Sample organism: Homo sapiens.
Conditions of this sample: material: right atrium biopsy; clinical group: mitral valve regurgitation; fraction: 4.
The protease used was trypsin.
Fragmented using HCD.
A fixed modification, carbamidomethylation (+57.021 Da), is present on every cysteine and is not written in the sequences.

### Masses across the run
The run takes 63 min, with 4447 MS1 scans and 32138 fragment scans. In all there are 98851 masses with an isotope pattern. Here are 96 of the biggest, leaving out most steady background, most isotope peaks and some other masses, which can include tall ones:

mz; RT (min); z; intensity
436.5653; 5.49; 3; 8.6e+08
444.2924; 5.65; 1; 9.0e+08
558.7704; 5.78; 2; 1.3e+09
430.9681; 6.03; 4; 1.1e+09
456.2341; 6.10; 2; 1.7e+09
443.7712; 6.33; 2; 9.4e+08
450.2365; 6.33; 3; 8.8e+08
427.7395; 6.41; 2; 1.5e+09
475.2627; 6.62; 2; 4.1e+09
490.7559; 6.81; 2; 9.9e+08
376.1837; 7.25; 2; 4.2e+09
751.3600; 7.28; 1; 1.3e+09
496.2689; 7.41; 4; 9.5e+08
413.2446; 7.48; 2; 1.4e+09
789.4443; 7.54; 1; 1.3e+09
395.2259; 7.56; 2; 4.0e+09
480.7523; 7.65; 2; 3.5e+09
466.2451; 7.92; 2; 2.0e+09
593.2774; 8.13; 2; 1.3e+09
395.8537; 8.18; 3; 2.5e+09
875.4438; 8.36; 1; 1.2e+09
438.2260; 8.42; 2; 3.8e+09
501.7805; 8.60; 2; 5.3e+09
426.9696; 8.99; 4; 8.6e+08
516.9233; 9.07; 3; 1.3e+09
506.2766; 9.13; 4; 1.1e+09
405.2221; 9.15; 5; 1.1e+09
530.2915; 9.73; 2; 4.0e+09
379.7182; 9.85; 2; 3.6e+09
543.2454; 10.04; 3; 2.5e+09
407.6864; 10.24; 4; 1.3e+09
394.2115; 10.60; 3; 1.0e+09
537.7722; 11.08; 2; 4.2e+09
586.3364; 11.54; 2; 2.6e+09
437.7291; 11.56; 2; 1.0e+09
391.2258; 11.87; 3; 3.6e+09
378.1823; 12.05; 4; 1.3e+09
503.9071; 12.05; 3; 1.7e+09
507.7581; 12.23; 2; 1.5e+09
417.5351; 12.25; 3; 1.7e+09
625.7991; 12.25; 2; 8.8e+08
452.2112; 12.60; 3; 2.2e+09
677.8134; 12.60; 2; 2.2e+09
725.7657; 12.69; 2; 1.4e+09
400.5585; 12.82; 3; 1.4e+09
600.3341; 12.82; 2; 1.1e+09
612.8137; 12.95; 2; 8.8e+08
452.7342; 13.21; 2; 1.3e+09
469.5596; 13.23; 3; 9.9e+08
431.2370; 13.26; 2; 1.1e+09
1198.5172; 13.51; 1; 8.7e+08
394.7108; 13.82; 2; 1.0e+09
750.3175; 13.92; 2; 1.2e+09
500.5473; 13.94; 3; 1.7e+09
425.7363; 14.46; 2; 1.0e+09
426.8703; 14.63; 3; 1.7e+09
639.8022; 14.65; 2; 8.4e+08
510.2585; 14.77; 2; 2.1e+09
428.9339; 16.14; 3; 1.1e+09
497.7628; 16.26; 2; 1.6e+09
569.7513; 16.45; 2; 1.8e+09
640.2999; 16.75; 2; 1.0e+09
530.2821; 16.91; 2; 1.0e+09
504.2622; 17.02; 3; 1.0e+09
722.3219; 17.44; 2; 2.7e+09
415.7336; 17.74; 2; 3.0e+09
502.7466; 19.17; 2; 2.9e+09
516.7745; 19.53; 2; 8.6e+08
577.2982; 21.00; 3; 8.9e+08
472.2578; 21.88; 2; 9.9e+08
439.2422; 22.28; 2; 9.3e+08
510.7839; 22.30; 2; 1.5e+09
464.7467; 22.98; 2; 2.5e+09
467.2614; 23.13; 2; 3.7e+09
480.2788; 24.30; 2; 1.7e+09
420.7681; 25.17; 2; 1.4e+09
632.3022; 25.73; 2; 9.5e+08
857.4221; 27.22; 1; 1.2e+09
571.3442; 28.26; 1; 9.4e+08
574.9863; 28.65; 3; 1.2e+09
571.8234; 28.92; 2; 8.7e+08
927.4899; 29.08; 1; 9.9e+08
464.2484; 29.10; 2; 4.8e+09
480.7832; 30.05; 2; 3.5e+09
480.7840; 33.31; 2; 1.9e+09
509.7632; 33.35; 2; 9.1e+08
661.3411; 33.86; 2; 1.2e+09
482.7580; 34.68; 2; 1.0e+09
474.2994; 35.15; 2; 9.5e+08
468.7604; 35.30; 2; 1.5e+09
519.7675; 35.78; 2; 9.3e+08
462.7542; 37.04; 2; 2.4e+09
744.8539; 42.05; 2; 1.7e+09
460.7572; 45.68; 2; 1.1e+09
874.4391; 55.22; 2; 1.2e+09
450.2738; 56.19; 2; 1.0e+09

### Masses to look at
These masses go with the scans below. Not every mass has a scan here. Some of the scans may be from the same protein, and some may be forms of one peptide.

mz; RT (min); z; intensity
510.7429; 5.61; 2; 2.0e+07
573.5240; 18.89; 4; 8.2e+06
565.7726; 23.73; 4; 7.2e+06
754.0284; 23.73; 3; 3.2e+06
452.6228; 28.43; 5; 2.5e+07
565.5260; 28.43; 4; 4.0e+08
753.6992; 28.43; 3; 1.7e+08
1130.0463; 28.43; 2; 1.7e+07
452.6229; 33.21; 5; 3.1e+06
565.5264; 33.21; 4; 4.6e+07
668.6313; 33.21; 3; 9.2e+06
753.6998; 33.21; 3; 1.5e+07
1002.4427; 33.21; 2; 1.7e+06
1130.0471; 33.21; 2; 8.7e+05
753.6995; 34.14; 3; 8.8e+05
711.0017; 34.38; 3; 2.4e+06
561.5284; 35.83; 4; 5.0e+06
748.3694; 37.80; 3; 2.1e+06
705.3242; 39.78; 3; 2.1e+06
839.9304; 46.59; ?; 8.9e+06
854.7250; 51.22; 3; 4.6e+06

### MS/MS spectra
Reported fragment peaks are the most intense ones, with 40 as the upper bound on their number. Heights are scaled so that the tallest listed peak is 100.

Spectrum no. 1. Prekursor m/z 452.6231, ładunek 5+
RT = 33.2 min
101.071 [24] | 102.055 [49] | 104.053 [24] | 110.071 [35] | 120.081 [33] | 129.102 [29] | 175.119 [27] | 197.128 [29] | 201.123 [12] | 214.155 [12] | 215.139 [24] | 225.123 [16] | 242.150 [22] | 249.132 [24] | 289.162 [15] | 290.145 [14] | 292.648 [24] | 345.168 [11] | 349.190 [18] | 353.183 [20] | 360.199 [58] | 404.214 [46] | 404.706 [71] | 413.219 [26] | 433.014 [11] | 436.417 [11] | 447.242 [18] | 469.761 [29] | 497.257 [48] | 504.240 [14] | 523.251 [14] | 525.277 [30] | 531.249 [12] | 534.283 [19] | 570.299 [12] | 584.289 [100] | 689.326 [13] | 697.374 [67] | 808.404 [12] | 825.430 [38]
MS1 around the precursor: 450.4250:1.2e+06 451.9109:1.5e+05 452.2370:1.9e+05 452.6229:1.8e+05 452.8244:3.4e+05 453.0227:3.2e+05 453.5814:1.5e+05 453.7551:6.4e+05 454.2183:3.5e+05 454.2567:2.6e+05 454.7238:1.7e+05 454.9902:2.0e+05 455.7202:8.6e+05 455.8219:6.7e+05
Best match: KKMEGDLNEM[+15.9949]EIQLSHANR
How sure: secure, 98%
Marked peaks: 584.289 y5, 404.706 y7-NH3++, 697.374 y6, 360.199 y3, 102.055 imm(E), 497.257 y4, 404.214 y7-H2O++, 825.430 y7, 110.071 imm(H), 525.277 y9-H2O++, 469.761 y8++, 129.102 b2++, 175.119 y1, 413.219 y7++, 101.071 imm(Q), 249.132 y4++, 104.053 imm(M), 292.648 y5++, 242.150 int(IQ), 534.283 y9++, 349.190 y6++, 289.162 y2, 523.251 b9++, 689.326 b6, 808.404 y7-NH3, 201.123 int(LS), 214.155 int(IQ-CO), 345.168 b6++

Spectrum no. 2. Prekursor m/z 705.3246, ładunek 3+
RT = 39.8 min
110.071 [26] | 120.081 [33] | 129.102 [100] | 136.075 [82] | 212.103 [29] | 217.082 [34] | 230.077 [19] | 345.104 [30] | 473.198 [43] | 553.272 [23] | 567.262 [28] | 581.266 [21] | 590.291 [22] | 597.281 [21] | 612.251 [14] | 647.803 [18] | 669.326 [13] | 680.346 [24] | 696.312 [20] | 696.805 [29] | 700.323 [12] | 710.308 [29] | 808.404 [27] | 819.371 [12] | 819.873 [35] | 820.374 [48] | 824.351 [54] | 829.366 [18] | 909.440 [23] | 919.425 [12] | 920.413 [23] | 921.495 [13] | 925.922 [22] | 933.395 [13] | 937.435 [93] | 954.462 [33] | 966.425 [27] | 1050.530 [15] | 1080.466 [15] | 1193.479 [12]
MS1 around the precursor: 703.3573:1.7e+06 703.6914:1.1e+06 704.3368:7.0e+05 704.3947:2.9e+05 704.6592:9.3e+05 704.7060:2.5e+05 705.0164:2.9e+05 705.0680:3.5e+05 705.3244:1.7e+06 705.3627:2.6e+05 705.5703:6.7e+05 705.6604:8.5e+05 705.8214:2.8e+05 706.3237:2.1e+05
Best match: KM[+15.9949]EGDLNEMEIQLSHAN[-17.0265]R
How sure: outside chance, 35%
Lower-ranked matches: something unlisted (favoured, 65%)
Marked peaks: 567.262 y5, 808.404 y7, 110.071 imm(H), 680.346 y6, 1050.530 y9, 933.395 b8, 921.495 y8, 1193.479 b10

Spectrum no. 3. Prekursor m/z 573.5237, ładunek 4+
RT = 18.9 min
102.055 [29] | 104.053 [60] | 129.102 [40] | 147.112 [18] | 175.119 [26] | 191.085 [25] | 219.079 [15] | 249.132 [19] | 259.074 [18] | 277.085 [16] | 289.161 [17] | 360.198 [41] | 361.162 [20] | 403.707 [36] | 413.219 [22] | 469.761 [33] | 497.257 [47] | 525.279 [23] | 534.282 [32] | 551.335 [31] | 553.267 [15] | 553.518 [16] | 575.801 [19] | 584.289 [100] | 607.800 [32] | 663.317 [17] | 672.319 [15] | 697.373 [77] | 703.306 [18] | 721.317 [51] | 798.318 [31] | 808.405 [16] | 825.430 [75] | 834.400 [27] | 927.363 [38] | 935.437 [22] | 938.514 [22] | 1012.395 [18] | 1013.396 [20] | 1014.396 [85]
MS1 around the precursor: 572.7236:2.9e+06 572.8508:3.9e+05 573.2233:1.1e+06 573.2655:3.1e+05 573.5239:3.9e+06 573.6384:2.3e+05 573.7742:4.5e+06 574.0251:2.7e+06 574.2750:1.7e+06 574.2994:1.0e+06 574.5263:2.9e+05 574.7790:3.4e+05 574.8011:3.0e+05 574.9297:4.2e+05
Relative to scan 1, this peptide measures about 31.99 Da heavier. Recurring here: scan 1's y4, y4++, y5, y6, y7, y7++, y8++ and y9++. Shifted by that mass, divided by the ion's charge: that scan's b6 to 721.317, b6++ to 361.162.
Best match: KKM[+31.9898]EGDLNEM[+15.9949]EIQLSHANR
How sure: favoured, 75%
Lower-ranked matches: something unlisted (outside chance, 25%)
Marked peaks: 584.289 y5, 697.373 y6, 825.430 y7, 104.053 imm(M), 721.317 b6, 497.257 y4, 360.198 y3, 129.102 b2++, 469.761 y8++, 534.282 y9++, 607.800 y10++, 102.055 imm(E), 834.400 b7, 175.119 y1, 525.279 y9-H2O++, 938.514 y8, 413.219 y7++, 361.162 b6++, 575.801 y10-CH4SO++, 249.132 y4++, 703.306 b6-H2O, 259.074 int(EM[+15.9949]-H2O), 289.161 y2, 663.317 y11-H2O++, 808.405 y7-NH3, 277.085 int(EM[+15.9949]), 672.319 y11++

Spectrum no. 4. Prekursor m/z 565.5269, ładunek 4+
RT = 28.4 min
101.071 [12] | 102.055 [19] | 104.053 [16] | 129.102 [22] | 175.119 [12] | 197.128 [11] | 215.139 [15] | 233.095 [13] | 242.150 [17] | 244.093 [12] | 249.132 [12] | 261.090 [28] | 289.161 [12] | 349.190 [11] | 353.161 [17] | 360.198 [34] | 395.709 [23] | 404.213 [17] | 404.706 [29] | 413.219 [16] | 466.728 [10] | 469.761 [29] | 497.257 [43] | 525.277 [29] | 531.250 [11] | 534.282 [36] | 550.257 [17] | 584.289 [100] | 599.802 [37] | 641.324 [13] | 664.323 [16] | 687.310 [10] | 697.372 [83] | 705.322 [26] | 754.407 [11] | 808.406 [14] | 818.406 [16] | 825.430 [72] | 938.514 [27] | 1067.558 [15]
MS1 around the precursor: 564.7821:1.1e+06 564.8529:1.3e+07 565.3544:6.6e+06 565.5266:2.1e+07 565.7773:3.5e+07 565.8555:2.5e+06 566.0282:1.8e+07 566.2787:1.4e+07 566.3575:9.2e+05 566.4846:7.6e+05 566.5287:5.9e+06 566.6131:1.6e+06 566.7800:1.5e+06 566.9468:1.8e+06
The same neutral mass as scan 1, at another charge, but 5 min earlier. A modification may sit on another residue here, which would move the fragments between the two sites. Recurring here: scan 1's y4++, y5, y6, y6++, y7, y7++, y8++ and y9++.
Best match: KKM[+15.9949]EGDLNEMEIQLSHANR
How sure: secure, 99%
Marked peaks: 584.289 y5, 697.372 y6, 825.430 y7, 497.257 y4, 599.802 y10++, 534.282 y9++, 360.198 y3, 525.277 y9-H2O++, 404.706 y7-NH3++, 469.761 y8++, 261.090 int(EM), 938.514 y8, 705.322 b6, 129.102 b2++, 102.055 imm(E), 242.150 int(IQ), 404.213 y7-H2O++, 353.161 b6++, 104.053 imm(M), 664.323 y11++, 413.219 y7++, 818.406 b7, 1067.558 y9, 808.406 y7-NH3, 641.324 b6-CH4SO, 233.095 int(EM-CO), 175.119 y1, 101.071 imm(Q), 244.093 int(NE), 249.132 y4++, 289.161 y2, 754.407 b7-CH4SO, 531.250 b9++, 349.190 y6++, 466.728 b8++, 687.310 b6-H2O

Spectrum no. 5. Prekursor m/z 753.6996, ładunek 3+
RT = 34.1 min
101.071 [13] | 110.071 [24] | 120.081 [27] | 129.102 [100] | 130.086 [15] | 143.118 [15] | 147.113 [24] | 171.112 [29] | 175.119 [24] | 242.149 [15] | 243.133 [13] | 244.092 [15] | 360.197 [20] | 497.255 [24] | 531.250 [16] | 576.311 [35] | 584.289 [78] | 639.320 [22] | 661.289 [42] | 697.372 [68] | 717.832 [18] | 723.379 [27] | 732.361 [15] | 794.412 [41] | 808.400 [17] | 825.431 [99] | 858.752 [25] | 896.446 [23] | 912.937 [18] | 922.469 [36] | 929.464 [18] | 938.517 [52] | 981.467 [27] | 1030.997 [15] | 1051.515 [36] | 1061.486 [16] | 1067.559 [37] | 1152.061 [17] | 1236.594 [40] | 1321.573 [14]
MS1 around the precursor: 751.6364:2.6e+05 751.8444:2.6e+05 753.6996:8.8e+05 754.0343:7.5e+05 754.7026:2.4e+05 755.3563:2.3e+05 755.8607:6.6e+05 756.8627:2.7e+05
Same neutral mass as scan 4, in a different charge state, but 6 min later. The peaks in common include that scan's y1, y3, y4, y5, y6, y7, y8 and y9.
Best match: KKM[+15.9949]EGDLNEMEIQLSHANR
How sure: secure, 98%
Marked peaks: 129.102 b2++, 825.431 y7, 584.289 y5, 697.372 y6, 938.517 y8, 661.289 b11++, 1067.559 y9, 497.255 y4, 175.119 y1, 110.071 imm(H), 360.197 y3, 717.832 b12++, 808.400 y7-NH3, 1061.486 b9, 531.250 b9++, 242.149 int(IQ), 244.092 int(NE), 732.361 precursor-CH4SO+++, 1321.573 b11, 101.071 imm(Q), 243.133 int(EI)

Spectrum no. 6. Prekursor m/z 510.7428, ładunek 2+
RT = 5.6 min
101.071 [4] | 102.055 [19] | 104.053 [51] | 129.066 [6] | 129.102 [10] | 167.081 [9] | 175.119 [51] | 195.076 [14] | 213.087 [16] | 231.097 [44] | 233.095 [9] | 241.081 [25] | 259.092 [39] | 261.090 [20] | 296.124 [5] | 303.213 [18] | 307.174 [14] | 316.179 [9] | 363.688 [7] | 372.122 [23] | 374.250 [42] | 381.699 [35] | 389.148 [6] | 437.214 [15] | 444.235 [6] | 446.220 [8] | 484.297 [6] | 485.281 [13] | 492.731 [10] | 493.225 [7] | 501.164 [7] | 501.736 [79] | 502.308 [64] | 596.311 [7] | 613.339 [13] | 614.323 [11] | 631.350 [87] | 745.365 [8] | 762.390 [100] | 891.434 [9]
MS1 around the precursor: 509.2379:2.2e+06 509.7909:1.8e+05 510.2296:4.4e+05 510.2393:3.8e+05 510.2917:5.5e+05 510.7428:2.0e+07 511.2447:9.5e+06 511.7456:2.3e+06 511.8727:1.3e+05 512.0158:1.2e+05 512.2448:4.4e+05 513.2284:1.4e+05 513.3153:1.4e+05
Best match: EEMEQAKR
How sure: secure, 99%
Marked peaks: 762.390 y6, 631.350 y5, 501.736 precursor-H2O++, 502.308 y4, 104.053 imm(M), 175.119 y1, 231.097 a2, 374.250 y3, 259.092 b2, 381.699 y6++, 241.081 b2-H2O, 372.122 b3-H2O, 261.090 int(EM), 102.055 a1, 303.213 y2, 437.214 y7-H2O++, 307.174 y5-H2O++, 485.281 y4-NH3, 613.339 y5-H2O, 614.323 y5-NH3, 316.179 y5++, 891.434 y7, 233.095 int(EM-CO), 446.220 y7++, 745.365 y6-NH3, 501.164 b4-H2O, 389.148 int(MEQ), 484.297 y4-H2O, 101.071 imm(Q)

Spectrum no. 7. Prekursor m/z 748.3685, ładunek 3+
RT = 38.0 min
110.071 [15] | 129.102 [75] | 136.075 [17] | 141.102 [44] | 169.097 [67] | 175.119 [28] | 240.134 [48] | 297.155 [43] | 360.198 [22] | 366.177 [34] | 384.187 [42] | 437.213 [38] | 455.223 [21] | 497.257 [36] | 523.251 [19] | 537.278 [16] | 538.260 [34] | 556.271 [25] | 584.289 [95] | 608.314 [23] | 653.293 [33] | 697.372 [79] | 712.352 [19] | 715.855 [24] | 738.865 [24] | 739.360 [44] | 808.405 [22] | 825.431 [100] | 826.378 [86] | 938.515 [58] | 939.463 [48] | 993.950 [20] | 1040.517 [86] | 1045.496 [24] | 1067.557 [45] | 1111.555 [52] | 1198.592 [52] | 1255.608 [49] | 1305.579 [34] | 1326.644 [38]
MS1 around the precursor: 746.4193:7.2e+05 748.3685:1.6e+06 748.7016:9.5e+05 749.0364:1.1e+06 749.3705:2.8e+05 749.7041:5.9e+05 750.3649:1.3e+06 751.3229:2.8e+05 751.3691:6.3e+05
Compared with scan 5, the neutral mass is about 15.99 Da lighter. Shared peaks include that scan's y1, y3, y4, y5, y6, y7, y8 and y9. Moved by the same mass, divided by the ion's charge: that scan's b9 to 1045.496, b9++ to 523.251, b11 to 1305.579, b11++ to 653.293.
Best match: KKMEGDLNEMEIQLSHANR
How sure: secure, 99%
Marked peaks: 825.431 y7, 584.289 y5, 697.372 y6, 129.102 b2++, 938.515 y8, 1198.592 y10, 1067.557 y9, 497.257 y4, 1305.579 b11, 653.293 b11++, 175.119 y1, 1045.496 b9, 808.405 y7-NH3, 360.198 y3, 993.950 y17++, 523.251 b9++, 110.071 imm(H)

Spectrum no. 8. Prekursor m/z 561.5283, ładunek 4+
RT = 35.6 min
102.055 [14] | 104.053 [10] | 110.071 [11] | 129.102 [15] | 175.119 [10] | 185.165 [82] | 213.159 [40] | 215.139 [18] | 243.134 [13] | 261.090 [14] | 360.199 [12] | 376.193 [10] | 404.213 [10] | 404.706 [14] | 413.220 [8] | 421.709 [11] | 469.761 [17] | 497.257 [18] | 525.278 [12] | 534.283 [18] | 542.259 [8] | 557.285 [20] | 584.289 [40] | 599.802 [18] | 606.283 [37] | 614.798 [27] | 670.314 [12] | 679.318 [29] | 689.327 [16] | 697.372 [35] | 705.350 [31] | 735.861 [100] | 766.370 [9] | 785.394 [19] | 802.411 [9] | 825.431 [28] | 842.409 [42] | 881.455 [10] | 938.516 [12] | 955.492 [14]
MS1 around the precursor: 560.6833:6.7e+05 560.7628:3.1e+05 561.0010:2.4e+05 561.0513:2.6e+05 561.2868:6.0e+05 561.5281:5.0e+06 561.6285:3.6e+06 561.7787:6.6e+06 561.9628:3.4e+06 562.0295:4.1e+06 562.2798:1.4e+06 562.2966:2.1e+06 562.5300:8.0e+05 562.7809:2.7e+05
Same neutral mass as scan 7, in a different charge state, but 2 min earlier. Recurring here: scan 7's b2++, y1, y3, y4, y5, y6, y7 and y8.
Best match: KKMEGDLNEMEIQLSHANR
How sure: secure, 99%
Marked peaks: 584.289 y5, 697.372 y6, 825.431 y7, 497.257 y4, 215.139 int(EI-CO), 599.802 y10++, 534.283 y9++, 469.761 y8++, 689.327 b6, 129.102 b2++, 404.706 y7-NH3++, 261.090 int(ME), 102.055 imm(E), 243.134 int(EI), 360.199 y3, 938.516 y8, 525.278 y9-H2O++, 110.071 imm(H), 175.119 y1, 104.053 imm(M), 404.213 y7-H2O++, 802.411 b7, 413.220 y7++

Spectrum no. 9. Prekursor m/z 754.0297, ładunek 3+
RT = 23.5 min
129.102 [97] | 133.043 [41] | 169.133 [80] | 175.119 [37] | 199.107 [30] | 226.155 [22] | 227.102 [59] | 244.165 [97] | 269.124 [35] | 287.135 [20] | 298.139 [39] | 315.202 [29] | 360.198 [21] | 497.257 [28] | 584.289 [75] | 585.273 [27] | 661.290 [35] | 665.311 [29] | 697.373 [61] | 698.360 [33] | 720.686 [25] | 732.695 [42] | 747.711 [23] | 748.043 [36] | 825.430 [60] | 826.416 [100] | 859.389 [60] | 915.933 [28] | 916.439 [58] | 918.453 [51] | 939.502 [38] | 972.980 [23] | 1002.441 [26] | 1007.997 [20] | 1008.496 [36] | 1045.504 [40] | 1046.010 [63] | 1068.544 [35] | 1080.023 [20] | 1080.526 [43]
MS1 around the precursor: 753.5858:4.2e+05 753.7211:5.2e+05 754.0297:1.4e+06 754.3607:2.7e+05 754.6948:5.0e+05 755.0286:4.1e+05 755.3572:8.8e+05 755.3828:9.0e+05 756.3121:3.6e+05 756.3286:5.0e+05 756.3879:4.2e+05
Against scan 1, the neutral mass is about 0.99 Da heavier. The peaks in common include scan 1's b2++, y1, y3, y4, y5 and y6. Shifted by that mass: scan 1's y7 to 826.416.
Best match: KKMEGDLNEM[+15.9949]EIQ[+0.9840]LSHANR
How sure: probable, 85%
Lower-ranked matches: KKM[+15.9949]EGDLNEMEIQ[+0.9840]LSHANR (outside chance, 10%)
Marked peaks for the leading candidate: 826.416 y7, 129.102 b2++, 584.289 y5, 697.373 y6, 732.695 precursor-CH4SO+++, 1045.504 b9, 939.502 y8, 175.119 y1, 1068.544 y9, 661.290 b11++, 497.257 y4, 1002.441 y17++, 360.198 y3

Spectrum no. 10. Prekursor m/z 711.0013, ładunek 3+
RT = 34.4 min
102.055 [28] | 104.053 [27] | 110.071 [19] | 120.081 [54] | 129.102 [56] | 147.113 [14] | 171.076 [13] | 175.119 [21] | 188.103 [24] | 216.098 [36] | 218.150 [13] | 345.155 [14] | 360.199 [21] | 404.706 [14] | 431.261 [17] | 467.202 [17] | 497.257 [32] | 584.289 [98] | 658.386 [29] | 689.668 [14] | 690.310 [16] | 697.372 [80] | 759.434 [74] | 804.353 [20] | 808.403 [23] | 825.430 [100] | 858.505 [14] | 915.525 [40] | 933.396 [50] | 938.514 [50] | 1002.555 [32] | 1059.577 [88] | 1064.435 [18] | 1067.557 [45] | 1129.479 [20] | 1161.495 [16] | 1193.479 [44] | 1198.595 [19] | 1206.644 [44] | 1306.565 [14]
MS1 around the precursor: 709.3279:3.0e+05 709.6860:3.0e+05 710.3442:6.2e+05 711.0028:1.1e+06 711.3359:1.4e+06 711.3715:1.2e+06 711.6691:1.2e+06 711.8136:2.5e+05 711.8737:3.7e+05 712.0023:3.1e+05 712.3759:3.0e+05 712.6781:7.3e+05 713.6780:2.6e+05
Relative to scan 5, the neutral mass is about 128.09 Da lighter. The peaks in common include scan 5's y1, y3, y4, y5, y6, y7, y8 and y9. Shifted by that mass, divided by the ion's charge: scan 5's b9 to 933.396 (b8 here), b9++ to 467.202 (b8++ here), b11 to 1193.479 (b10 here).
Best match: KM[+15.9949]EGDLNEMEIQLSHANR
How sure: secure, 99%
Marked peaks: 825.430 y7, 584.289 y5, 697.372 y6, 933.396 b8, 938.514 y8, 1067.557 y9, 1193.479 b10, 497.257 y4, 102.055 imm(E), 104.053 imm(M), 808.403 y7-NH3, 360.199 y3, 175.119 y1, 1129.479 b10-CH4SO, 804.353 b7, 110.071 imm(H), 1198.595 y10, 1064.435 b9, 467.202 b8++, 690.310 b6, 689.668 precursor-CH4SO+++, 404.706 y7-NH3++, 1306.565 b11

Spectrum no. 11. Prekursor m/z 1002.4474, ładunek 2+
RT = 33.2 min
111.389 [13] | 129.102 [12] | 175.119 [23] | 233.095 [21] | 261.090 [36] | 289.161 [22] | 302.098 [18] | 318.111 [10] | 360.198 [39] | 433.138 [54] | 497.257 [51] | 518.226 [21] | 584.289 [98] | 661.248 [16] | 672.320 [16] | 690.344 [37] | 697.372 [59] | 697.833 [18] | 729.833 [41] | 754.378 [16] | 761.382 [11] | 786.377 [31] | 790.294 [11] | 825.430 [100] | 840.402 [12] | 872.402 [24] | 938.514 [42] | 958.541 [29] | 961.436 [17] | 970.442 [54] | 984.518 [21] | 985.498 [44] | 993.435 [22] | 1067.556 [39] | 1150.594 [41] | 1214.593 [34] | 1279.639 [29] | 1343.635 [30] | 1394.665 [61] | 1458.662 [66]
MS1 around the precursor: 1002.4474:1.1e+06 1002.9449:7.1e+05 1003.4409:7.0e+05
Against scan 9, this peptide measures about 256.19 Da lighter. Shared peaks include scan 9's y1, y3, y4, y5 and y6.
Best match: MEGDLN[+0.9840]EM[+15.9949]EIQLSHANR
How sure: secure, 99%
Marked peaks: 825.430 y7, 584.289 y5, 1458.662 y12, 1394.665 y12-CH4SO, 697.372 y6, 970.442 precursor-CH4SO++, 433.138 b4, 497.257 y4, 938.514 y8, 729.833 y12++, 1150.594 y10-CH4SO, 360.198 y3, 1067.556 y9, 261.090 b2, 1214.593 y10, 786.377 y13++, 1343.635 y11, 1279.639 y11-CH4SO, 872.402 y15++, 175.119 y1, 289.161 y2, 993.435 precursor-H2O++, 518.226 int(M[+15.9949]EIQ), 233.095 a2, 697.833 y12-CH4SO++, 302.098 int(EGD), 661.248 b6, 672.320 y11++, 754.378 y13-CH4SO++, 840.402 y15-CH4SO++, 790.294 b7, 318.111 b3

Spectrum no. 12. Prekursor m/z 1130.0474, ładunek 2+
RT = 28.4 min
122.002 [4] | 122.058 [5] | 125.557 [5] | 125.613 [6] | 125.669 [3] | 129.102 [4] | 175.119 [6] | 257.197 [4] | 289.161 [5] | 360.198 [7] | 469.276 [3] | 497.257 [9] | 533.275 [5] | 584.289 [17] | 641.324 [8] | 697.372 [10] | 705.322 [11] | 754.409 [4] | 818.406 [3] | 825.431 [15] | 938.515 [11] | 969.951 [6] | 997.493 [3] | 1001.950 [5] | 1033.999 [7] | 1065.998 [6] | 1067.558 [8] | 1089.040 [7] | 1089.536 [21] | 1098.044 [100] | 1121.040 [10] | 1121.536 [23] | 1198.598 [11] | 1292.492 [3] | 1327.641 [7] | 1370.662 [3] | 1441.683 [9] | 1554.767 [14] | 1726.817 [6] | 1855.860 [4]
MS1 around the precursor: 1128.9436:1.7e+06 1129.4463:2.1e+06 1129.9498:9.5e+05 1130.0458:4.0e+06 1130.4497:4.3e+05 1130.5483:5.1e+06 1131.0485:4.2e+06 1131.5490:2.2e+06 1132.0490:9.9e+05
The same neutral mass as scan 1, at another charge, but 5 min earlier. A modification may sit on another residue here, which would move the fragments between the two sites. The peaks in common include scan 1's y1, y2, y3, y4, y5, y6 and y7.
Best match: KKM[+15.9949]EGDLNEMEIQLSHANR
How sure: secure, 99%
Marked peaks: 1098.044 precursor-CH4SO++, 1121.536 precursor-NH3++, 584.289 y5, 825.431 y7, 1554.767 y13, 938.515 y8, 705.322 b6, 1198.598 y10, 1121.040 precursor-H2O++, 697.372 y6, 497.257 y4, 1441.683 y12, 641.324 b6-CH4SO, 1067.558 y9, 360.198 y3, 1033.999 y18-CH4SO++, 1327.641 y11, 1726.817 y15, 1065.998 y18++, 175.119 y1, 969.951 y17-CH4SO++, 1001.950 y17++, 533.275 b4, 289.161 y2, 257.197 b2, 754.409 b7-CH4SO, 1855.860 y16, 818.406 b7, 469.276 b4-CH4SO, 997.493 b9-CH4SO, 1370.662 b12-CH4SO

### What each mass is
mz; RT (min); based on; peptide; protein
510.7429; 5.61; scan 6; EEMEQAKR; MYH6 (or a close relative)
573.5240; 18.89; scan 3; KKM[+31.9898]EGDLNEM[+15.9949]EIQLSHANR (uncertain); MYH6 (or a close relative), if the peptide is right
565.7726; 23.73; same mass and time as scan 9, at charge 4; KKMEGDLNEM[+15.9949]EIQ[+0.9840]LSHANR (site uncertain); MYH6 (or a close relative)
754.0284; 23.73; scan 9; KKMEGDLNEM[+15.9949]EIQ[+0.9840]LSHANR (site uncertain); MYH6 (or a close relative)
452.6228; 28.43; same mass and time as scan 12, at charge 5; KKM[+15.9949]EGDLNEMEIQLSHANR; MYH6 (or a close relative)
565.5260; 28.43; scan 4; KKM[+15.9949]EGDLNEMEIQLSHANR; MYH6 (or a close relative)
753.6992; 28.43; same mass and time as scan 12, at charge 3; KKM[+15.9949]EGDLNEMEIQLSHANR; MYH6 (or a close relative)
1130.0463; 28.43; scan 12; KKM[+15.9949]EGDLNEMEIQLSHANR; MYH6 (or a close relative)
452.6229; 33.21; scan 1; KKMEGDLNEM[+15.9949]EIQLSHANR; MYH6 (or a close relative)
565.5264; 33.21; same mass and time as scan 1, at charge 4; KKMEGDLNEM[+15.9949]EIQLSHANR; MYH6 (or a close relative)
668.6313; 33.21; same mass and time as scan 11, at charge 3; MEGDLN[+0.9840]EM[+15.9949]EIQLSHANR; MYH6 (or a close relative)
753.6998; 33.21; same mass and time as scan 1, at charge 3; KKMEGDLNEM[+15.9949]EIQLSHANR; MYH6 (or a close relative)
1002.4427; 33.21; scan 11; MEGDLN[+0.9840]EM[+15.9949]EIQLSHANR; MYH6 (or a close relative)
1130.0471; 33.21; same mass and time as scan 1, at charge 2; KKMEGDLNEM[+15.9949]EIQLSHANR; MYH6 (or a close relative)
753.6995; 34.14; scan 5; KKM[+15.9949]EGDLNEMEIQLSHANR; MYH6 (or a close relative)
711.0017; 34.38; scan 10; KM[+15.9949]EGDLNEMEIQLSHANR; MYH6 (or a close relative)
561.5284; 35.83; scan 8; KKMEGDLNEMEIQLSHANR; MYH6 (or a close relative)
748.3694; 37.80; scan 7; KKMEGDLNEMEIQLSHANR; MYH6 (or a close relative)
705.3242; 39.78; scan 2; KM[+15.9949]EGDLNEMEIQLSHAN[-17.0265]R (only a guess); MYH6 (or a close relative), if the peptide is right
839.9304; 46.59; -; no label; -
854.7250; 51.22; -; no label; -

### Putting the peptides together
- Scans 1, 4, 5, 6, 7, 8, 9, 10, 11 and 12: 4 peptides of Myosin-6 (MYH6, P13533). These scans cover residues 1583-1590 and 1618-1636 of its 1939 residues. Each could also come from a close relative. Scans 2 and 3 may belong here too.